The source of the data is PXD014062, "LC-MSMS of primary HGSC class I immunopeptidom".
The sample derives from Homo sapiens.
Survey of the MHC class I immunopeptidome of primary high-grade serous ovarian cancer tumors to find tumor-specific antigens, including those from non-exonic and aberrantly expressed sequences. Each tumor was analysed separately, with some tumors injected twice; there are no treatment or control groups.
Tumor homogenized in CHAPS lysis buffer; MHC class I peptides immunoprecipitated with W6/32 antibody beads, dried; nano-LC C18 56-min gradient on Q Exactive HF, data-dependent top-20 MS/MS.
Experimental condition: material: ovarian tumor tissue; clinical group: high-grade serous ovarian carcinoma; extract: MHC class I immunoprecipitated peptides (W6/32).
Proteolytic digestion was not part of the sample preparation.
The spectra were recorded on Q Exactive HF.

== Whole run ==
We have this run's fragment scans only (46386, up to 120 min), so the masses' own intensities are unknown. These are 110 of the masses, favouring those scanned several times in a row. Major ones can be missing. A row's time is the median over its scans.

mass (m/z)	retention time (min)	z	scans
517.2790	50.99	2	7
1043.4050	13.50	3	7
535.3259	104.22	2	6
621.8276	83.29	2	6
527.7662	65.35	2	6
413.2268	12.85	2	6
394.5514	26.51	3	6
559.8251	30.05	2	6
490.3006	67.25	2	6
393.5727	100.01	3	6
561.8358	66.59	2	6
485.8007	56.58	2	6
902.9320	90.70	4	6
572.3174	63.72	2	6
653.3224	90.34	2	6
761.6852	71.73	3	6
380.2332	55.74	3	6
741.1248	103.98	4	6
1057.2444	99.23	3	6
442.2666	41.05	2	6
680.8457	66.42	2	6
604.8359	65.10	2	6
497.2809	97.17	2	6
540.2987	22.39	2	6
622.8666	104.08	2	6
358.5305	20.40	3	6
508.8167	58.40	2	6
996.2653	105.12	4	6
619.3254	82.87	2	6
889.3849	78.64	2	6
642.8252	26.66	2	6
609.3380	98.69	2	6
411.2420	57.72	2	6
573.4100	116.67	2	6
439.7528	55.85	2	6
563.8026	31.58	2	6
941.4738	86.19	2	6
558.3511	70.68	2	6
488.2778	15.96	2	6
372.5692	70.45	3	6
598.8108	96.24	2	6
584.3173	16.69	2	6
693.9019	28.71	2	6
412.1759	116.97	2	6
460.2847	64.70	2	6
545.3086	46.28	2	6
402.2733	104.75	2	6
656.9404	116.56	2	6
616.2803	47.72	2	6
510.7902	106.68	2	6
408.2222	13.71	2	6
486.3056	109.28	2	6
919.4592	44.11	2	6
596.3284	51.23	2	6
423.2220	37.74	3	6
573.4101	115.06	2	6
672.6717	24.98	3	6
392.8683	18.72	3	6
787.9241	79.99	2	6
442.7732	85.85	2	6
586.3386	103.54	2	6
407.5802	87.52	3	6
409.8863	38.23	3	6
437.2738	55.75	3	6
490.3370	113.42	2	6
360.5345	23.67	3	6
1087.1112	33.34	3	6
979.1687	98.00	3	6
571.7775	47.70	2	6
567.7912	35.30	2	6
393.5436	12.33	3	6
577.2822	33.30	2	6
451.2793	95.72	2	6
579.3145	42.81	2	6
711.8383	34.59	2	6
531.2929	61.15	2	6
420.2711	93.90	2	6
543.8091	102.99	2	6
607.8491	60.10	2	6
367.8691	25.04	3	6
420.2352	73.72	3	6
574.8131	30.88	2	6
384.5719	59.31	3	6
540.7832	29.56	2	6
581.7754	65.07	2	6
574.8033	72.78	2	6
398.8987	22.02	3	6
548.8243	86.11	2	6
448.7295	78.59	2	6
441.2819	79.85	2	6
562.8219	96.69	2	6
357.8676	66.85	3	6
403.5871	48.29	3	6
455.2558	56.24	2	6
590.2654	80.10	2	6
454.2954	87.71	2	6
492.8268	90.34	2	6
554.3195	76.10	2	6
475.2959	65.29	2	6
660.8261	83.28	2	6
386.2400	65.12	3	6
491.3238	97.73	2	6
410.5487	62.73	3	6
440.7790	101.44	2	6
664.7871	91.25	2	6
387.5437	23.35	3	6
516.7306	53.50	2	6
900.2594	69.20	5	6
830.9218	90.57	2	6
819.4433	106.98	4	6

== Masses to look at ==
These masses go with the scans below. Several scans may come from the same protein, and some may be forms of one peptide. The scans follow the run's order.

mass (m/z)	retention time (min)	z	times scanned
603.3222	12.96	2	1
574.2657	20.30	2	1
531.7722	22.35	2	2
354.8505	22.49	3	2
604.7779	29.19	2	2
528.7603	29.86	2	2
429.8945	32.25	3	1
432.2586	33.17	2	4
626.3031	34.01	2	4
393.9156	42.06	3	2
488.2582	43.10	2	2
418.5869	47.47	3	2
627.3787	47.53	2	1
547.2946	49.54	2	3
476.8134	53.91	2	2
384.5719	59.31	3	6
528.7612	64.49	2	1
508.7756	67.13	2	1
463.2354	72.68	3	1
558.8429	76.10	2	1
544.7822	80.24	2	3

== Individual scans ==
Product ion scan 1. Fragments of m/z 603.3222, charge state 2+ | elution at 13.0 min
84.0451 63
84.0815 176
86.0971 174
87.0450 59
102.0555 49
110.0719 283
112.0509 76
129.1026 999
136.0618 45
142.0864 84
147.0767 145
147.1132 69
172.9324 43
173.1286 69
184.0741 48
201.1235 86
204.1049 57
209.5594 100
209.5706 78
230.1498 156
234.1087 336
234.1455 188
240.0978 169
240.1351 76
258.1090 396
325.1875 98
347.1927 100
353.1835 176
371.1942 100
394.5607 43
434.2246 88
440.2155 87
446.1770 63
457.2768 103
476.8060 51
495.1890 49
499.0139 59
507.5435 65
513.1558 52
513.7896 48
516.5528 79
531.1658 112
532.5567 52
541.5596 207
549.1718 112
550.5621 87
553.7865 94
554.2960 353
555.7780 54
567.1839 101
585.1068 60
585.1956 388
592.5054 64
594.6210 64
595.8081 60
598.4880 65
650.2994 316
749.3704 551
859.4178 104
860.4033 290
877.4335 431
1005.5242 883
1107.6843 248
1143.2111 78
Rank 1: VTKQVTDAESK
How sure: high, 99%
Source protein: Zinc finger C3H1 domain-containing protein (ZFC3H1, O60293)
Labelled peaks: 84.05 = imm(E-H2O); 84.08 = imm(K-NH3); 102.06 = imm(E); 129.10 = y1-H2O; 147.11 = y1; 173.13 = a2; 201.12 = b2; 234.15 = y2; 434.22 = y4; 457.28 = b4; 553.79 = y10²⁺; 650.30 = y6; 749.37 = y7; 859.42 = y8-H2O; 860.40 = y8-NH3; 877.43 = y8; 1005.52 = y9

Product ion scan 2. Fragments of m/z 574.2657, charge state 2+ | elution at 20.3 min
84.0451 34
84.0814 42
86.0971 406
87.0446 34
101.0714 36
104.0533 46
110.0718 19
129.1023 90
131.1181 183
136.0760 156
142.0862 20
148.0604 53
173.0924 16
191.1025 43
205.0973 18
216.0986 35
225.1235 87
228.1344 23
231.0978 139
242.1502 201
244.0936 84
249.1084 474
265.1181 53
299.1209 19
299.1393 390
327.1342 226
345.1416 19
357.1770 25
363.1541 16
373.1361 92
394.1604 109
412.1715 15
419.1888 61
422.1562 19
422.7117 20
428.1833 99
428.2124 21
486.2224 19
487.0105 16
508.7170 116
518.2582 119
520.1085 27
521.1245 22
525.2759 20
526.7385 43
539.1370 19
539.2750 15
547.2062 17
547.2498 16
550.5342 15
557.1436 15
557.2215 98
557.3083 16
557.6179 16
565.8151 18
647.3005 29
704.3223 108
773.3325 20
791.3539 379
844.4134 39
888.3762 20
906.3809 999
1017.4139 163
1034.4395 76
Rank 1: LQDSGEVRED
How sure: high, 99%
Source protein: Eukaryotic translation initiation factor 5A-1 (EIF5A, P63241)
Labelled peaks: 84.05 = imm(E-H2O); 86.10 = imm(L/I); 101.07 = imm(Q); 216.10 = QD-CO internal; 225.12 = b2-NH3; 242.15 = b2; 244.09 = QD internal; 357.18 = b3; 419.19 = y3; 508.72 = y9-H2O²⁺; 518.26 = y4; 647.30 = y5; 704.32 = y6; 791.35 = y7; 888.38 = y8-H2O; 906.38 = y8; 1017.41 = y9-NH3; 1034.44 = y9

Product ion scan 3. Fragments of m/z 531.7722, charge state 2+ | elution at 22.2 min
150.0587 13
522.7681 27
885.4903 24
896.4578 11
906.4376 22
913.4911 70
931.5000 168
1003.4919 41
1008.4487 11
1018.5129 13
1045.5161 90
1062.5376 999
Rank 1: RPRVSSTEM
How sure: fairly high, 90%
Source protein: Protein MCM10 homolog (MCM10, Q7L590)
Labelled peaks: 150.06 = y1; 522.77 = precursor-H2O²⁺; 885.49 = a8; 896.46 = b8-NH3; 906.44 = y8; 913.49 = b8; 1062.54 = precursor

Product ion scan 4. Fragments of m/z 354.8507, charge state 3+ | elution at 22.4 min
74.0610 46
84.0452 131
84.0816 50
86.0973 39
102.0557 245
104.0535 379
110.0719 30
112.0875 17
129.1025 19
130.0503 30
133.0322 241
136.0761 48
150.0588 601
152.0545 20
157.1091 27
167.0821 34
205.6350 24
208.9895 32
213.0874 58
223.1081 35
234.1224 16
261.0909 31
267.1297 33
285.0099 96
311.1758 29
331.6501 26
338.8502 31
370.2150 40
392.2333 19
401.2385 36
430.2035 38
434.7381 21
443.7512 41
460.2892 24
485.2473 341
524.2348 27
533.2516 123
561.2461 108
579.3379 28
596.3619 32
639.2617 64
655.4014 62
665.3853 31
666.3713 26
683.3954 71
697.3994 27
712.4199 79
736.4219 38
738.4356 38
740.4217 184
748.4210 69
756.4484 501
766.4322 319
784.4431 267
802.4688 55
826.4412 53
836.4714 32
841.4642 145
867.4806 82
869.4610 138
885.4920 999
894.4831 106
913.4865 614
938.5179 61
Rank 1: RPRVSSTEM
How sure: high, 99%
Source protein: Protein MCM10 homolog (MCM10, Q7L590)
Labelled peaks: 74.06 = imm(T); 84.05 = imm(E-H2O); 102.06 = imm(E); 104.05 = imm(M); 112.09 = imm(R-NH3); 150.06 = y1; 205.64 = b3²⁺; 261.09 = y2-H2O; 579.34 = b5-NH3; 596.36 = b5; 655.40 = a6; 665.39 = b6-H2O; 666.37 = b6-NH3; 683.40 = b6; 756.45 = a7; 766.43 = b7-H2O; 784.44 = b7; 885.49 = a8; 913.49 = b8

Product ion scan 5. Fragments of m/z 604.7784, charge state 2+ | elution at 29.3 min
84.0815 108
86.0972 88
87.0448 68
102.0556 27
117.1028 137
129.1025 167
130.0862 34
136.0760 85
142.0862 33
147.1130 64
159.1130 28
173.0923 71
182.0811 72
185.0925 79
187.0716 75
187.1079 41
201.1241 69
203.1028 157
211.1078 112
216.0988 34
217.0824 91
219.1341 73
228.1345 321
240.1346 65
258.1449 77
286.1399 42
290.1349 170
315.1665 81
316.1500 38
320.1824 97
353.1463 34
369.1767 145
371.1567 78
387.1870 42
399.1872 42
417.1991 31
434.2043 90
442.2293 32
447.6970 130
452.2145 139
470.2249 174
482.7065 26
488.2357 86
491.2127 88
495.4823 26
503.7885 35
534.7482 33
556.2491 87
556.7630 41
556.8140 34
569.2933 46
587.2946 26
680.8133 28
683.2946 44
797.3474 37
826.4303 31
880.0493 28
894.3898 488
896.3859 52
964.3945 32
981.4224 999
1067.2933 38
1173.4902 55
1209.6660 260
Rank 1: VQSPNCNQRY
How sure: high, 99%
Source protein: Mothers against decapentaplegic homolog 2 (SMAD2, Q15796) (or a close relative)
Labelled peaks: 136.08 = imm(Y); 182.08 = y1; 185.09 = SP internal; 211.11 = b2-NH3; 216.10 = QS internal; 228.13 = b2; 315.17 = b3; 447.70 = y7²⁺; 482.71 = y8-NH3²⁺; 491.21 = y8²⁺; 683.29 = y5; 894.39 = y7; 964.39 = y8-NH3; 981.42 = y8

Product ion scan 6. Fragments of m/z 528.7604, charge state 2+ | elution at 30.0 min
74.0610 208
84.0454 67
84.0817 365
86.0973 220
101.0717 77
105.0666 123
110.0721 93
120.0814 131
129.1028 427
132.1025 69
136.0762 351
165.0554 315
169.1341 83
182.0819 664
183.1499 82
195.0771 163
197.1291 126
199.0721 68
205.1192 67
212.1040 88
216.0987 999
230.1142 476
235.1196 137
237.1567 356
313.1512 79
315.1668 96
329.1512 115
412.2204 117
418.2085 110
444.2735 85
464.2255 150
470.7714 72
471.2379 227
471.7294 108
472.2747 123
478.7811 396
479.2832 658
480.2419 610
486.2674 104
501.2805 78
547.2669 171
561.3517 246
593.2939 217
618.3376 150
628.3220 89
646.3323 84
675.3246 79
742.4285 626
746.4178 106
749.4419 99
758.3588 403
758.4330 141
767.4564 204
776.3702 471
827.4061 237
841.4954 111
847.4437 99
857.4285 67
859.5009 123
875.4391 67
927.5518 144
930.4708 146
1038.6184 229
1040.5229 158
Rank 1: TQPHPNTVY
How sure: high, 99%
Source protein: Stathmin-3 (STMN3, Q9NZ72)
Labelled peaks: 74.06 = a1; 84.05 = imm(Q-NH3); 101.07 = imm(Q); 110.07 = imm(H); 136.08 = imm(Y); 182.08 = y1; 212.10 = b2-H2O; 230.11 = b2; 313.15 = PNT internal; 464.23 = b4; 547.27 = PHPNT internal; 593.29 = y5; 646.33 = PHPNTV internal; 675.32 = b6; 758.36 = b7-H2O; 776.37 = b7; 827.41 = y7; 847.44 = a8; 857.43 = b8-H2O; 875.44 = b8
Likely also present: SQVPVKHVY/2 at m/z 528.80, with 216.10 = b2; 315.17 = b3; 412.22 = b4; 418.21 = y3; 742.43 = y6; 841.50 = y7

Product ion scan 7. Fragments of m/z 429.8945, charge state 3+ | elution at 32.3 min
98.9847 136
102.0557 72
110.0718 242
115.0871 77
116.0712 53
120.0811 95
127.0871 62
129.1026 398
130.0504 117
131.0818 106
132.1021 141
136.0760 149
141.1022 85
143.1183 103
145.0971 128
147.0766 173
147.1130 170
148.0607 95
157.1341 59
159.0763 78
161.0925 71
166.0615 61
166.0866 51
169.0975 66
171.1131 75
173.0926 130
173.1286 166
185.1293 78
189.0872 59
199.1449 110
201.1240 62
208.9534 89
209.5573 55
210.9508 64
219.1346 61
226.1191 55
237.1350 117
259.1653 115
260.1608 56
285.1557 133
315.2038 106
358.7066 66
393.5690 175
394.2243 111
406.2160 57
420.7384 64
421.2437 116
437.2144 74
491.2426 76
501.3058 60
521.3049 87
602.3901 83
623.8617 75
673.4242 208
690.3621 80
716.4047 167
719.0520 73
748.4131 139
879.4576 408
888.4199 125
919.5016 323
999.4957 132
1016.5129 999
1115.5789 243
Rank 1: ATVHMSRMINK
How sure: high, 99%
Source protein: Putative lipid scramblase CLPTM1 (CLPTM1, O96005)
Labelled peaks: 110.07 = imm(H); 129.10 = y1-H2O; 131.08 = y2²⁺; 145.10 = a2; 147.11 = y1; 173.09 = b2; 406.22 = y10³⁺; 748.41 = y6; 879.46 = y7; 999.50 = y8-NH3; 1016.51 = y8; 1115.58 = y9

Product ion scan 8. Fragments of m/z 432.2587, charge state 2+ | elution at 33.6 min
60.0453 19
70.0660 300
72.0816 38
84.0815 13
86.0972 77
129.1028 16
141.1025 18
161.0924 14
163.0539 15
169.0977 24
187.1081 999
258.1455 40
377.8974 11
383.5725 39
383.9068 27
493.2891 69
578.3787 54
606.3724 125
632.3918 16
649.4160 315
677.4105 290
Rank 1: RPAPALAPA
How sure: fairly high, 90%
Source protein: Calsyntenin-1 (CLSTN1, O94985)
Labelled peaks: 70.07 = imm(P); 86.10 = imm(L/I); 169.10 = y2-H2O; 187.11 = y2; 258.15 = y3; 493.29 = b5; 578.38 = a6; 606.37 = b6; 649.42 = a7; 677.41 = b7

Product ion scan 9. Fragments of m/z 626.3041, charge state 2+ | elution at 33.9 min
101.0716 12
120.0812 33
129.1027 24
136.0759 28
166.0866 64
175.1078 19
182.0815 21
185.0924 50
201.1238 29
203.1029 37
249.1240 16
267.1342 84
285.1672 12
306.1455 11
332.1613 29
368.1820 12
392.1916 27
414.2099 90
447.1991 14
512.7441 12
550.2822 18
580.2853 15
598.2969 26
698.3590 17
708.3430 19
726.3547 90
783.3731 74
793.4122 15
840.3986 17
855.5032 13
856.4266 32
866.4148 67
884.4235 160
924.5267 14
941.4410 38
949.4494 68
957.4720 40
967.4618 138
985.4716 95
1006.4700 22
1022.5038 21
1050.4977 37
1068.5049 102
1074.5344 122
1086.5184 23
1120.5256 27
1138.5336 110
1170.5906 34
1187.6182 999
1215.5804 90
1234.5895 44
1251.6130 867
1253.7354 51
Rank 1: RQEPSQGTTTF
How sure: high, 99%
Source protein: Immunoglobulin heavy constant alpha 1 (IGHA1, P01876)
Labelled peaks: 101.07 = imm(Q); 120.08 = imm(F); 166.09 = y1; 249.12 = y2-H2O; 267.13 = y2; 285.17 = b2; 368.18 = y3; 392.19 = b7²⁺; 414.21 = b3; 580.29 = b5-H2O; 598.30 = b5; 698.36 = a6; 708.34 = b6-H2O; 726.35 = b6; 783.37 = b7; 856.43 = a8; 866.41 = b8-H2O; 884.42 = b8; 957.47 = a9; 967.46 = b9-H2O; 985.47 = b9; 1068.50 = b10-H2O; 1086.52 = b10

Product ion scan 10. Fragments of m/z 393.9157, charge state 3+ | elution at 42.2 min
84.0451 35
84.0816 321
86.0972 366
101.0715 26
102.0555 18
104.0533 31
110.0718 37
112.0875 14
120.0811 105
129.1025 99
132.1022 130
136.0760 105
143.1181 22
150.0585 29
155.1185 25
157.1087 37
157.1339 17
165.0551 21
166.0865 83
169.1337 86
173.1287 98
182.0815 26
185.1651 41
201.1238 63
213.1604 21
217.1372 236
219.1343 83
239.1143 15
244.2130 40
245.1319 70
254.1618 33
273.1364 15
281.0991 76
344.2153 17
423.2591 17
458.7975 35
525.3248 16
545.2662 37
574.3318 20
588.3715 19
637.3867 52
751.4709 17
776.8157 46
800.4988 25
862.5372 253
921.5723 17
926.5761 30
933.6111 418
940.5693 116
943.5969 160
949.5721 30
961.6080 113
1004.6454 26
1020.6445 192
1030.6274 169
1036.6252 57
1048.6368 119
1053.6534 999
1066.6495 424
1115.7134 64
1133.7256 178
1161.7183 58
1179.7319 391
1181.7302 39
Rank 1: RPLNRPKVSL
How sure: high, 99%
Source protein: Serine/threonine-protein phosphatase 4 regulatory subunit 2 (PPP4R2, Q9NY27)
Labelled peaks: 84.08 = imm(K-NH3); 86.10 = imm(L/I); 112.09 = imm(R-NH3); 132.10 = y1; 201.12 = y2-H2O; 219.13 = y2; 254.16 = b2; 423.26 = b7-NH3²⁺; 637.39 = b5; 862.54 = b7; 926.58 = y8; 933.61 = a8; 943.60 = b8-H2O; 961.61 = b8; 1020.64 = a9; 1030.63 = b9-H2O; 1048.64 = b9; 1179.73 = precursor

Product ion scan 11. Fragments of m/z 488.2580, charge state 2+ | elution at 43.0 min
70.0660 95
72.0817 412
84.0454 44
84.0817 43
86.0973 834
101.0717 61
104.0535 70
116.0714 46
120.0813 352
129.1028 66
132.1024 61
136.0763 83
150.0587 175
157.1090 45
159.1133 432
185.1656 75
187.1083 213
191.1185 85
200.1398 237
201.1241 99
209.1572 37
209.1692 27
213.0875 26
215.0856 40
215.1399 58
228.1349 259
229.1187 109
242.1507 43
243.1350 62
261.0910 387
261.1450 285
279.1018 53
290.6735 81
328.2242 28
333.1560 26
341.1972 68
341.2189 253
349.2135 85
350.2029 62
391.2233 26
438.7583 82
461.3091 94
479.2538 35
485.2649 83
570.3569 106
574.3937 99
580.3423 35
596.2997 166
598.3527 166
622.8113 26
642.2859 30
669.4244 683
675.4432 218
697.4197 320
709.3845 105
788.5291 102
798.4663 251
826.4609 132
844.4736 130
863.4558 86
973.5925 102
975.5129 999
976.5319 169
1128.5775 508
Rank 1: RPCKIVEM
How sure: fairly high, 95%
Source protein: Eukaryotic translation initiation factor 5A-1 (EIF5A, P63241) (or a close relative)
Labelled peaks: 70.07 = imm(P); 72.08 = imm(V); 84.05 = imm(E-H2O); 84.08 = imm(K-NH3); 86.10 = imm(L/I); 104.05 = imm(M); 150.06 = y1; 243.14 = b4²⁺; 261.09 = y2-H2O; 279.10 = y2; 290.67 = b5-H2O²⁺; 349.21 = b6²⁺; 479.25 = precursor-H2O²⁺; 485.26 = b4; 570.36 = a5; 580.34 = b5-H2O; 598.35 = b5; 669.42 = a6; 697.42 = b6; 798.47 = a7; 826.46 = b7; 975.51 = precursor
Likely also present: SVITIVKSK/2 at m/z 487.82, with 187.11 = b2; 461.31 = y4; 574.39 = y5; 675.44 = y6; 788.53 = y7

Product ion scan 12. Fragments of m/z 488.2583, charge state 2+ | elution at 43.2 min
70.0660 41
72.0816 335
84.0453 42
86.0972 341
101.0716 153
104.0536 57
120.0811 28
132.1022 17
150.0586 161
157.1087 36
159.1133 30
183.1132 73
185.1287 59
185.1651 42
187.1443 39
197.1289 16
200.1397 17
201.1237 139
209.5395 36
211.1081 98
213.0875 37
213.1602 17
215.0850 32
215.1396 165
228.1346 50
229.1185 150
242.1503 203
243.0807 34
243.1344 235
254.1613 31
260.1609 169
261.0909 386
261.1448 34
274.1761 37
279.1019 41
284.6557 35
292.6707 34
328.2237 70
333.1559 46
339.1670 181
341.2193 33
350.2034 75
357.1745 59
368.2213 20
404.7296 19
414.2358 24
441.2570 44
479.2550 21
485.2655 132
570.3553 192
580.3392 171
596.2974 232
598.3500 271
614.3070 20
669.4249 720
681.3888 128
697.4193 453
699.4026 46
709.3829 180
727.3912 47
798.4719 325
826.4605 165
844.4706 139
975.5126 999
The same precursor as scan 11 and at about the same time. The peaks in common include that scan's b4, b4²⁺, b5, b6, b7, y1 and y2.
Rank 1: RPCKIVEM
How sure: high, 99%
Source protein: Eukaryotic translation initiation factor 5A-1 (EIF5A, P63241) (or a close relative)
Labelled peaks: 70.07 = imm(P); 72.08 = imm(V); 84.05 = imm(E-H2O); 86.10 = imm(L/I); 104.05 = imm(M); 150.06 = y1; 243.13 = b4²⁺; 254.16 = b2; 261.09 = y2-H2O; 279.10 = y2; 357.17 = b3; 404.73 = b7-H2O²⁺; 479.26 = precursor-H2O²⁺; 485.27 = b4; 570.36 = a5; 580.34 = b5-H2O; 598.35 = b5; 669.42 = a6; 697.42 = b6; 798.47 = a7; 826.46 = b7; 975.51 = precursor

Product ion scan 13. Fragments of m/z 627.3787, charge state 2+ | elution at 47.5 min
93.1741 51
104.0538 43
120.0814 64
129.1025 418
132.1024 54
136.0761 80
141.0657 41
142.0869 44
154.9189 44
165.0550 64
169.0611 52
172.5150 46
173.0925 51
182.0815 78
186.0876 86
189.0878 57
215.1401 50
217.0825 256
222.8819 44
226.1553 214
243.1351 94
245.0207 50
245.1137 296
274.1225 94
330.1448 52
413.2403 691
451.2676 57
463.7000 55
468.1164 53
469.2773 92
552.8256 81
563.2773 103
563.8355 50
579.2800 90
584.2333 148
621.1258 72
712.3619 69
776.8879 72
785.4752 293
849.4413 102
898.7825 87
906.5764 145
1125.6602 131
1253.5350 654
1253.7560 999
Rank 1: KPKDPKVISEL
How sure: high, 99%
Source protein: Protein O-mannosyl-transferase TMTC1 (TMTC1, Q8IUR5)
Labelled peaks: 132.10 = y1; 226.16 = b2; 243.14 = y2-H2O; 451.27 = b4-H2O; 469.28 = b4; 552.83 = b10-H2O²⁺; 785.48 = y7; 906.58 = b8; 1125.66 = y10; 1253.76 = precursor

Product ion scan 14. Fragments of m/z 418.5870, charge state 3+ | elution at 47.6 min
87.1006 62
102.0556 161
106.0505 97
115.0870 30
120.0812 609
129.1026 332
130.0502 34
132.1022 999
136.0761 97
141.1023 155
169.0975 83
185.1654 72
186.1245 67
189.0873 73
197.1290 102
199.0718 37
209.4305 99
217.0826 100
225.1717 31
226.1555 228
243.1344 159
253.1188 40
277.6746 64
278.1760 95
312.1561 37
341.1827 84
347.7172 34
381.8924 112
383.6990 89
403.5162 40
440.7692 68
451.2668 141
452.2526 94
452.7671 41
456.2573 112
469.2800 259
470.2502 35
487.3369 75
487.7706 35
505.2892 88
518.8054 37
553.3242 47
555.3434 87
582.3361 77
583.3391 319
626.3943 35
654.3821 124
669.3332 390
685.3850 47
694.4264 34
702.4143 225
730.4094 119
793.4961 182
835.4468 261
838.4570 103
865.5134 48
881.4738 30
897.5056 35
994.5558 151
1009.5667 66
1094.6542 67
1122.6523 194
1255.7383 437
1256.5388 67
The same neutral mass as scan 13, in a different charge state and at about the same time. Recurring here: that scan's b2, b4 and y1.
Rank 1: KPKDPKVISEL
How sure: high, 99%
Source protein: Protein O-mannosyl-transferase TMTC1 (TMTC1, Q8IUR5)
Labelled peaks: 102.06 = imm(E); 132.10 = y1; 226.16 = b2; 243.13 = y2-H2O; 341.18 = PKD internal; 347.72 = b6²⁺; 451.27 = b4-H2O; 452.25 = b4-NH3; 469.28 = b4; 654.38 = PKVISE internal; 694.43 = b6; 793.50 = b7; 1094.65 = a10; 1122.65 = b10

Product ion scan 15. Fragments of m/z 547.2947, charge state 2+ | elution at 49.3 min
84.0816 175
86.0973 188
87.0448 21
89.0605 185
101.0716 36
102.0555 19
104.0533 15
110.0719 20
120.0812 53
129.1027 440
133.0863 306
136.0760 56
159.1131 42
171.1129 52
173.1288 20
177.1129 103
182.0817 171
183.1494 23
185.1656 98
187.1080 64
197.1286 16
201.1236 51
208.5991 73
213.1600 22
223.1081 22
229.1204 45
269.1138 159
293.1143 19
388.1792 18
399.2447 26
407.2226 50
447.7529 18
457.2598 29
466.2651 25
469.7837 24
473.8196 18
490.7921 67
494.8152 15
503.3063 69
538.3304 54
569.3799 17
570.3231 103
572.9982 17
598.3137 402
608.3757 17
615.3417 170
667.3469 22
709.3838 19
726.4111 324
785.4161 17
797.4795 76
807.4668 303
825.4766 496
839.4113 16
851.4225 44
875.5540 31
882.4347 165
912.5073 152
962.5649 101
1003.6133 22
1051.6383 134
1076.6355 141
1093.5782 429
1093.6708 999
Rank 1: RQCPLKVSY
How sure: high, 99%
Source protein: DNA repair nuclease/redox regulator APEX1 (APEX1, P27695)
Labelled peaks: 84.08 = imm(K-NH3); 86.10 = imm(L/I); 101.07 = imm(Q); 136.08 = imm(Y); 182.08 = y1; 269.11 = y2; 388.18 = b3; 447.75 = b8-H2O²⁺; 570.32 = a5; 598.31 = b5; 709.38 = b6-NH3; 726.41 = b6; 797.48 = a7; 807.47 = b7-H2O; 825.48 = b7; 912.51 = b8; 1093.58 = precursor

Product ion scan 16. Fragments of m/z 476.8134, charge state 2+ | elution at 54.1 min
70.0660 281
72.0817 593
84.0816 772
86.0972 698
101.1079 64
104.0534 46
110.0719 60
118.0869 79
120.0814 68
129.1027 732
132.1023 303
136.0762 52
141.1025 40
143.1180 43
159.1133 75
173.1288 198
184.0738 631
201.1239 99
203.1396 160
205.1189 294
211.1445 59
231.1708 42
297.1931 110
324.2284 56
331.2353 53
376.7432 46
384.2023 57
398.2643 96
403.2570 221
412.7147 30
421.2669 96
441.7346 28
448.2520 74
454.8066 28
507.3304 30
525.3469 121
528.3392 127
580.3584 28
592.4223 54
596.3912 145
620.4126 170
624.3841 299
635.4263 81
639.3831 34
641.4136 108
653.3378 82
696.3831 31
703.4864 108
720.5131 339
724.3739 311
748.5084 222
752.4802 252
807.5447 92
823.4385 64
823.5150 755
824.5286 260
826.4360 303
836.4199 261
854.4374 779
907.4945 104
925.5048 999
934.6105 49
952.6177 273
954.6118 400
Rank 1: KPAKPLISV
How sure: high, 99%
Source protein: Zinc finger MYM-type protein 1 (ZMYM1, Q5SVZ6)
Labelled peaks: 70.07 = imm(P); 72.08 = imm(V); 84.08 = imm(K-NH3); 86.10 = imm(L/I); 101.11 = a1; 118.09 = y1; 205.12 = y2; 297.19 = b3; 324.23 = PLI internal; 507.33 = PAKPL internal; 528.34 = y5; 620.41 = PAKPLI internal; 635.43 = b6; 720.51 = a7; 748.51 = b7; 824.53 = y8; 952.62 = precursor

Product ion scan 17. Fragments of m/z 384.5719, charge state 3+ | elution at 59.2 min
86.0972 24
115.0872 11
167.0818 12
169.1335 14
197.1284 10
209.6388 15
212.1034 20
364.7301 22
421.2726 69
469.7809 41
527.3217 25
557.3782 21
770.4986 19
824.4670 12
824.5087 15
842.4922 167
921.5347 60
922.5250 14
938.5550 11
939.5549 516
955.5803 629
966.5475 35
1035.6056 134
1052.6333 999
Rank 1: VPNAGRGLVRL
How sure: high, 99%
Source protein: DNA repair nuclease/redox regulator APEX1 (APEX1, P27695)
Labelled peaks: 86.10 = imm(L/I); 169.13 = a2; 197.13 = b2; 212.10 = PN internal; 421.27 = y8²⁺; 469.78 = y9-NH3²⁺; 557.38 = y5; 770.50 = y7; 824.51 = y8-NH3; 938.56 = y9-NH3; 955.58 = y9; 1035.61 = y10-NH3; 1052.63 = y10

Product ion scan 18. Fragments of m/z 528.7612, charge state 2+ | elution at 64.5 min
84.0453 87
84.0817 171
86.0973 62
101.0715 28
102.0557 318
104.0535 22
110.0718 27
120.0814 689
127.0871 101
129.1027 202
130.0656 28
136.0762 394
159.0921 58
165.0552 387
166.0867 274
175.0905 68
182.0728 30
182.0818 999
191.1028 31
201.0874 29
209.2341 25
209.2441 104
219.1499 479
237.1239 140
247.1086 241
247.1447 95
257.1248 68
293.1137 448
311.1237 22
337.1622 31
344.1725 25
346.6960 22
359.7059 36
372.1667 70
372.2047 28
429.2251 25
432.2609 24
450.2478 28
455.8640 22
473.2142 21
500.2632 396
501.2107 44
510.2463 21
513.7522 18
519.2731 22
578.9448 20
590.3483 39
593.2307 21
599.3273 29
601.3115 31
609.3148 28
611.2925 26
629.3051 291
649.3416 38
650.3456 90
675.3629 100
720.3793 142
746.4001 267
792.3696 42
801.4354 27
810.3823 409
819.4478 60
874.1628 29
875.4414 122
Rank 1: FVKGWGAEY
How sure: high, 99%
Source protein: Mothers against decapentaplegic homolog 2 (SMAD2, Q15796) (or a close relative)
Labelled peaks: 84.05 = imm(E-H2O); 84.08 = imm(K-NH3); 102.06 = imm(E); 120.08 = imm(F); 136.08 = imm(Y); 159.09 = imm(W); 182.08 = y1; 201.09 = AE internal; 219.15 = a2; 247.14 = b2; 293.11 = y2-H2O; 311.12 = y2; 372.17 = GWGA internal; 372.20 = KGW internal; 429.23 = KGWG internal; 432.26 = b4; 601.31 = b5-NH3; 675.36 = b6; 746.40 = b7; 792.37 = y7-H2O; 810.38 = y7; 875.44 = b8

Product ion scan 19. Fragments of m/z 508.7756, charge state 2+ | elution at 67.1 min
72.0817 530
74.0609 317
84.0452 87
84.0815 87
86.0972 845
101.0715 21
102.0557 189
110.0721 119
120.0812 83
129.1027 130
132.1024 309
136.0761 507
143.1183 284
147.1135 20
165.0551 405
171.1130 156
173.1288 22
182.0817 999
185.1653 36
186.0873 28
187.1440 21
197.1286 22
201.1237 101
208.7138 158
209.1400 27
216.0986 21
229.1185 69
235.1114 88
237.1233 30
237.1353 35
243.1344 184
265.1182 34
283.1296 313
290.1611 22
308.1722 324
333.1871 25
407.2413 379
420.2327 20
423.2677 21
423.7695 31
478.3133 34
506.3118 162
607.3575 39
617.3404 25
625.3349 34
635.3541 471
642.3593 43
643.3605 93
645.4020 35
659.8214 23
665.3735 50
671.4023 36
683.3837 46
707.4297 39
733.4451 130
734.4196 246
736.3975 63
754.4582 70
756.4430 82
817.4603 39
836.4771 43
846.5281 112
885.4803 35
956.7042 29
Rank 1: GLHVVEVTY
How sure: high, 99%
Source protein: Filamin-B (FLNB, O75369)
Labelled peaks: 72.08 = imm(V); 74.06 = imm(T); 84.05 = imm(E-H2O); 86.10 = imm(L/I); 102.06 = imm(E); 110.07 = imm(H); 136.08 = imm(Y); 143.12 = a2; 171.11 = b2; 173.13 = VT-CO internal; 182.08 = y1; 201.12 = VT internal; 209.14 = HV-CO internal; 229.12 = VE internal; 237.14 = HV internal; 265.12 = y2-H2O; 283.13 = y2; 290.16 = b3-H2O; 308.17 = b3; 407.24 = b4; 478.31 = a5; 506.31 = b5; 607.36 = a6; 617.34 = b6-H2O; 635.35 = b6; 734.42 = b7; 817.46 = b8-H2O

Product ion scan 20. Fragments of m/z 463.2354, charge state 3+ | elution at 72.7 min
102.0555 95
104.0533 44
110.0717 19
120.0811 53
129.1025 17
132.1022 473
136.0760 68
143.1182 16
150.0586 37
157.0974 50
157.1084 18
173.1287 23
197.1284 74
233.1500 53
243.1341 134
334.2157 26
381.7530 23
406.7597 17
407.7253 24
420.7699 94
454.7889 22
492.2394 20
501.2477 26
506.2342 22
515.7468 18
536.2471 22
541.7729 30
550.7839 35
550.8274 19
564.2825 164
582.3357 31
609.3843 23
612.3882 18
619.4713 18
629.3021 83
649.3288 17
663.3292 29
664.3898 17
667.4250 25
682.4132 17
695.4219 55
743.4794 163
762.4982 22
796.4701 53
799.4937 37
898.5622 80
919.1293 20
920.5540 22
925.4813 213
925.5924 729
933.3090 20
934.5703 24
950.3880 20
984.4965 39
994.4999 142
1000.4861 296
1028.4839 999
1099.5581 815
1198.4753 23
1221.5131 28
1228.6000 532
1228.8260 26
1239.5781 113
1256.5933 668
Rank 1: RPRNWSQCVEL
How sure: fairly high, 90%
Source protein: Ubiquitin-like modifier-activating enzyme 6 (UBA6, A0AVT1)
Labelled peaks: 102.06 = imm(E); 132.10 = y1; 243.13 = y2-H2O; 506.23 = b8-NH3²⁺; 564.28 = b9²⁺; 925.48 = b7; 1000.49 = a8; 1028.48 = b8; 1228.60 = a10; 1239.58 = b10-NH3; 1256.59 = b10

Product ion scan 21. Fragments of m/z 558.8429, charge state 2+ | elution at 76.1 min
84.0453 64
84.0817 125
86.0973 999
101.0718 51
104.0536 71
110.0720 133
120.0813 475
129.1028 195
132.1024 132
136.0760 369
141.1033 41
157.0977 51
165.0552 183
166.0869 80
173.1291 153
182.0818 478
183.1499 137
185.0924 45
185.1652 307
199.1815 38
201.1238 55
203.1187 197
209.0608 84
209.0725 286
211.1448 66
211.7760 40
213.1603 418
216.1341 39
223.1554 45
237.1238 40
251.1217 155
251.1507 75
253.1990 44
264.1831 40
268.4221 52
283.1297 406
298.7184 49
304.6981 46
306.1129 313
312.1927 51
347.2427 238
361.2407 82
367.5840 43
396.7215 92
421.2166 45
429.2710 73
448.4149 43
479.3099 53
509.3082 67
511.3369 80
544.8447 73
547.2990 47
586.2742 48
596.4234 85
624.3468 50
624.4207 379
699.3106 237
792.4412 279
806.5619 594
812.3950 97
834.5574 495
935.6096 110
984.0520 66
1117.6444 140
Rank 1: ILRQLPITY
How sure: high, 99%
Source protein: Polyhomeotic-like protein 3 (PHC3, Q8NDX5)
Labelled peaks: 84.05 = imm(Q-NH3); 86.10 = imm(L/I); 101.07 = imm(Q); 136.08 = imm(Y); 182.08 = y1; 199.18 = a2; 283.13 = y2; 312.19 = PIT internal; 361.24 = b6²⁺; 511.34 = b4; 596.42 = a5; 624.42 = b5; 806.56 = a7; 834.56 = b7; 935.61 = b8

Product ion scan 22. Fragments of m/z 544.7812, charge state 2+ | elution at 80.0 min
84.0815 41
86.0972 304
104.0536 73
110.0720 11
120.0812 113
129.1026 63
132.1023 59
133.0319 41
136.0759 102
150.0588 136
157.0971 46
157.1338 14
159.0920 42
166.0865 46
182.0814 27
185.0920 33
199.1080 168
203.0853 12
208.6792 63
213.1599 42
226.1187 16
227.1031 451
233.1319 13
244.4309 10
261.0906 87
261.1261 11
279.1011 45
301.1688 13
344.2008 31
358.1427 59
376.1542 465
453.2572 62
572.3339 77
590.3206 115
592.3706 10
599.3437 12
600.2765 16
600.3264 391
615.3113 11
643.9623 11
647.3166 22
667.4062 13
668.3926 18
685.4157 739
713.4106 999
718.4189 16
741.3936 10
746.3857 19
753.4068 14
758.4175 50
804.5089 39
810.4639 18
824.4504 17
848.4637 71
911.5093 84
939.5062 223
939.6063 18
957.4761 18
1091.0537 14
Rank 1: RPAQFLPEM
How sure: high, 99%
Source protein: Leucine-rich repeat-containing protein 41 (LRRC41, Q15345)
Labelled peaks: 86.10 = imm(L/I); 104.05 = imm(M); 120.08 = imm(F); 150.06 = y1; 199.11 = PE-CO internal; 227.10 = PE internal; 261.09 = y2-H2O; 279.10 = y2; 358.14 = y3-H2O; 376.15 = y3; 453.26 = b4; 572.33 = a5; 600.33 = b5; 685.42 = a6; 713.41 = b6; 810.46 = b7; 911.51 = a8; 939.51 = b8

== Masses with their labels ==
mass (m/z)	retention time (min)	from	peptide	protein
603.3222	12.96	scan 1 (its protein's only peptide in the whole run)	VTKQVTDAESK	ZFC3H1 (rests on one peptide)
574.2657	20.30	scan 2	LQDSGEVRED	EIF5A
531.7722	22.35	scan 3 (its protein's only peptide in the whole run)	RPRVSSTEM	MCM10 (rests on one peptide)
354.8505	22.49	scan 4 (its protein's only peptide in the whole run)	RPRVSSTEM	MCM10 (rests on one peptide)
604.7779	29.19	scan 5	VQSPNCNQRY	SMAD2 (or a close relative)
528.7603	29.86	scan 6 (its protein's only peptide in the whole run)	TQPHPNTVY	STMN3 (rests on one peptide)
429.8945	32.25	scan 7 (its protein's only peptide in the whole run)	ATVHMSRMINK	CLPTM1 (rests on one peptide)
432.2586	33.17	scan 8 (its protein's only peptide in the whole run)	RPAPALAPA	CLSTN1 (rests on one peptide)
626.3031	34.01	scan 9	RQEPSQGTTTF	IGHA1
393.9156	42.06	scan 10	RPLNRPKVSL	PPP4R2
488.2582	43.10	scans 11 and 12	RPCKIVEM	EIF5A (or a close relative)
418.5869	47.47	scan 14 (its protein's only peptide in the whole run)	KPKDPKVISEL	TMTC1 (rests on one peptide)
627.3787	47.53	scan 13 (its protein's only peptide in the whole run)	KPKDPKVISEL	TMTC1 (rests on one peptide)
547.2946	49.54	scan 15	RQCPLKVSY	APEX1
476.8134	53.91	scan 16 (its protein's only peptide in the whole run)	KPAKPLISV	ZMYM1 (rests on one peptide)
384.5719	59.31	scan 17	VPNAGRGLVRL	APEX1
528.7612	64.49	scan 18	FVKGWGAEY	SMAD2 (or a close relative)
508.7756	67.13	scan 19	GLHVVEVTY	FLNB
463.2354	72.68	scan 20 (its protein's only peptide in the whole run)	RPRNWSQCVEL	UBA6 (rests on one peptide)
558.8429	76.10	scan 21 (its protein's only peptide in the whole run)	ILRQLPITY	PHC3 (rests on one peptide)
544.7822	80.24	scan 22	RPAQFLPEM	LRRC41

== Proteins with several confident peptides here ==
- Scans 2, 11 and 12: 2 peptides of Eukaryotic translation initiation factor 5A-1 (EIF5A, P63241). These scans cover residues 36-43 and 102-111 of its 154 residues. 1 of the peptides could also come from a close relative.
- Scans 5 and 18: 2 peptides of Mothers against decapentaplegic homolog 2 (SMAD2, Q15796). These scans cover residues 357-366 and 418-426 of its 467 residues. Each could also come from a close relative.
- Scans 15 and 17: 2 peptides of DNA repair nuclease/redox regulator APEX1 (APEX1, P27695). These scans cover residues 136-144 and 172-182 of its 318 residues.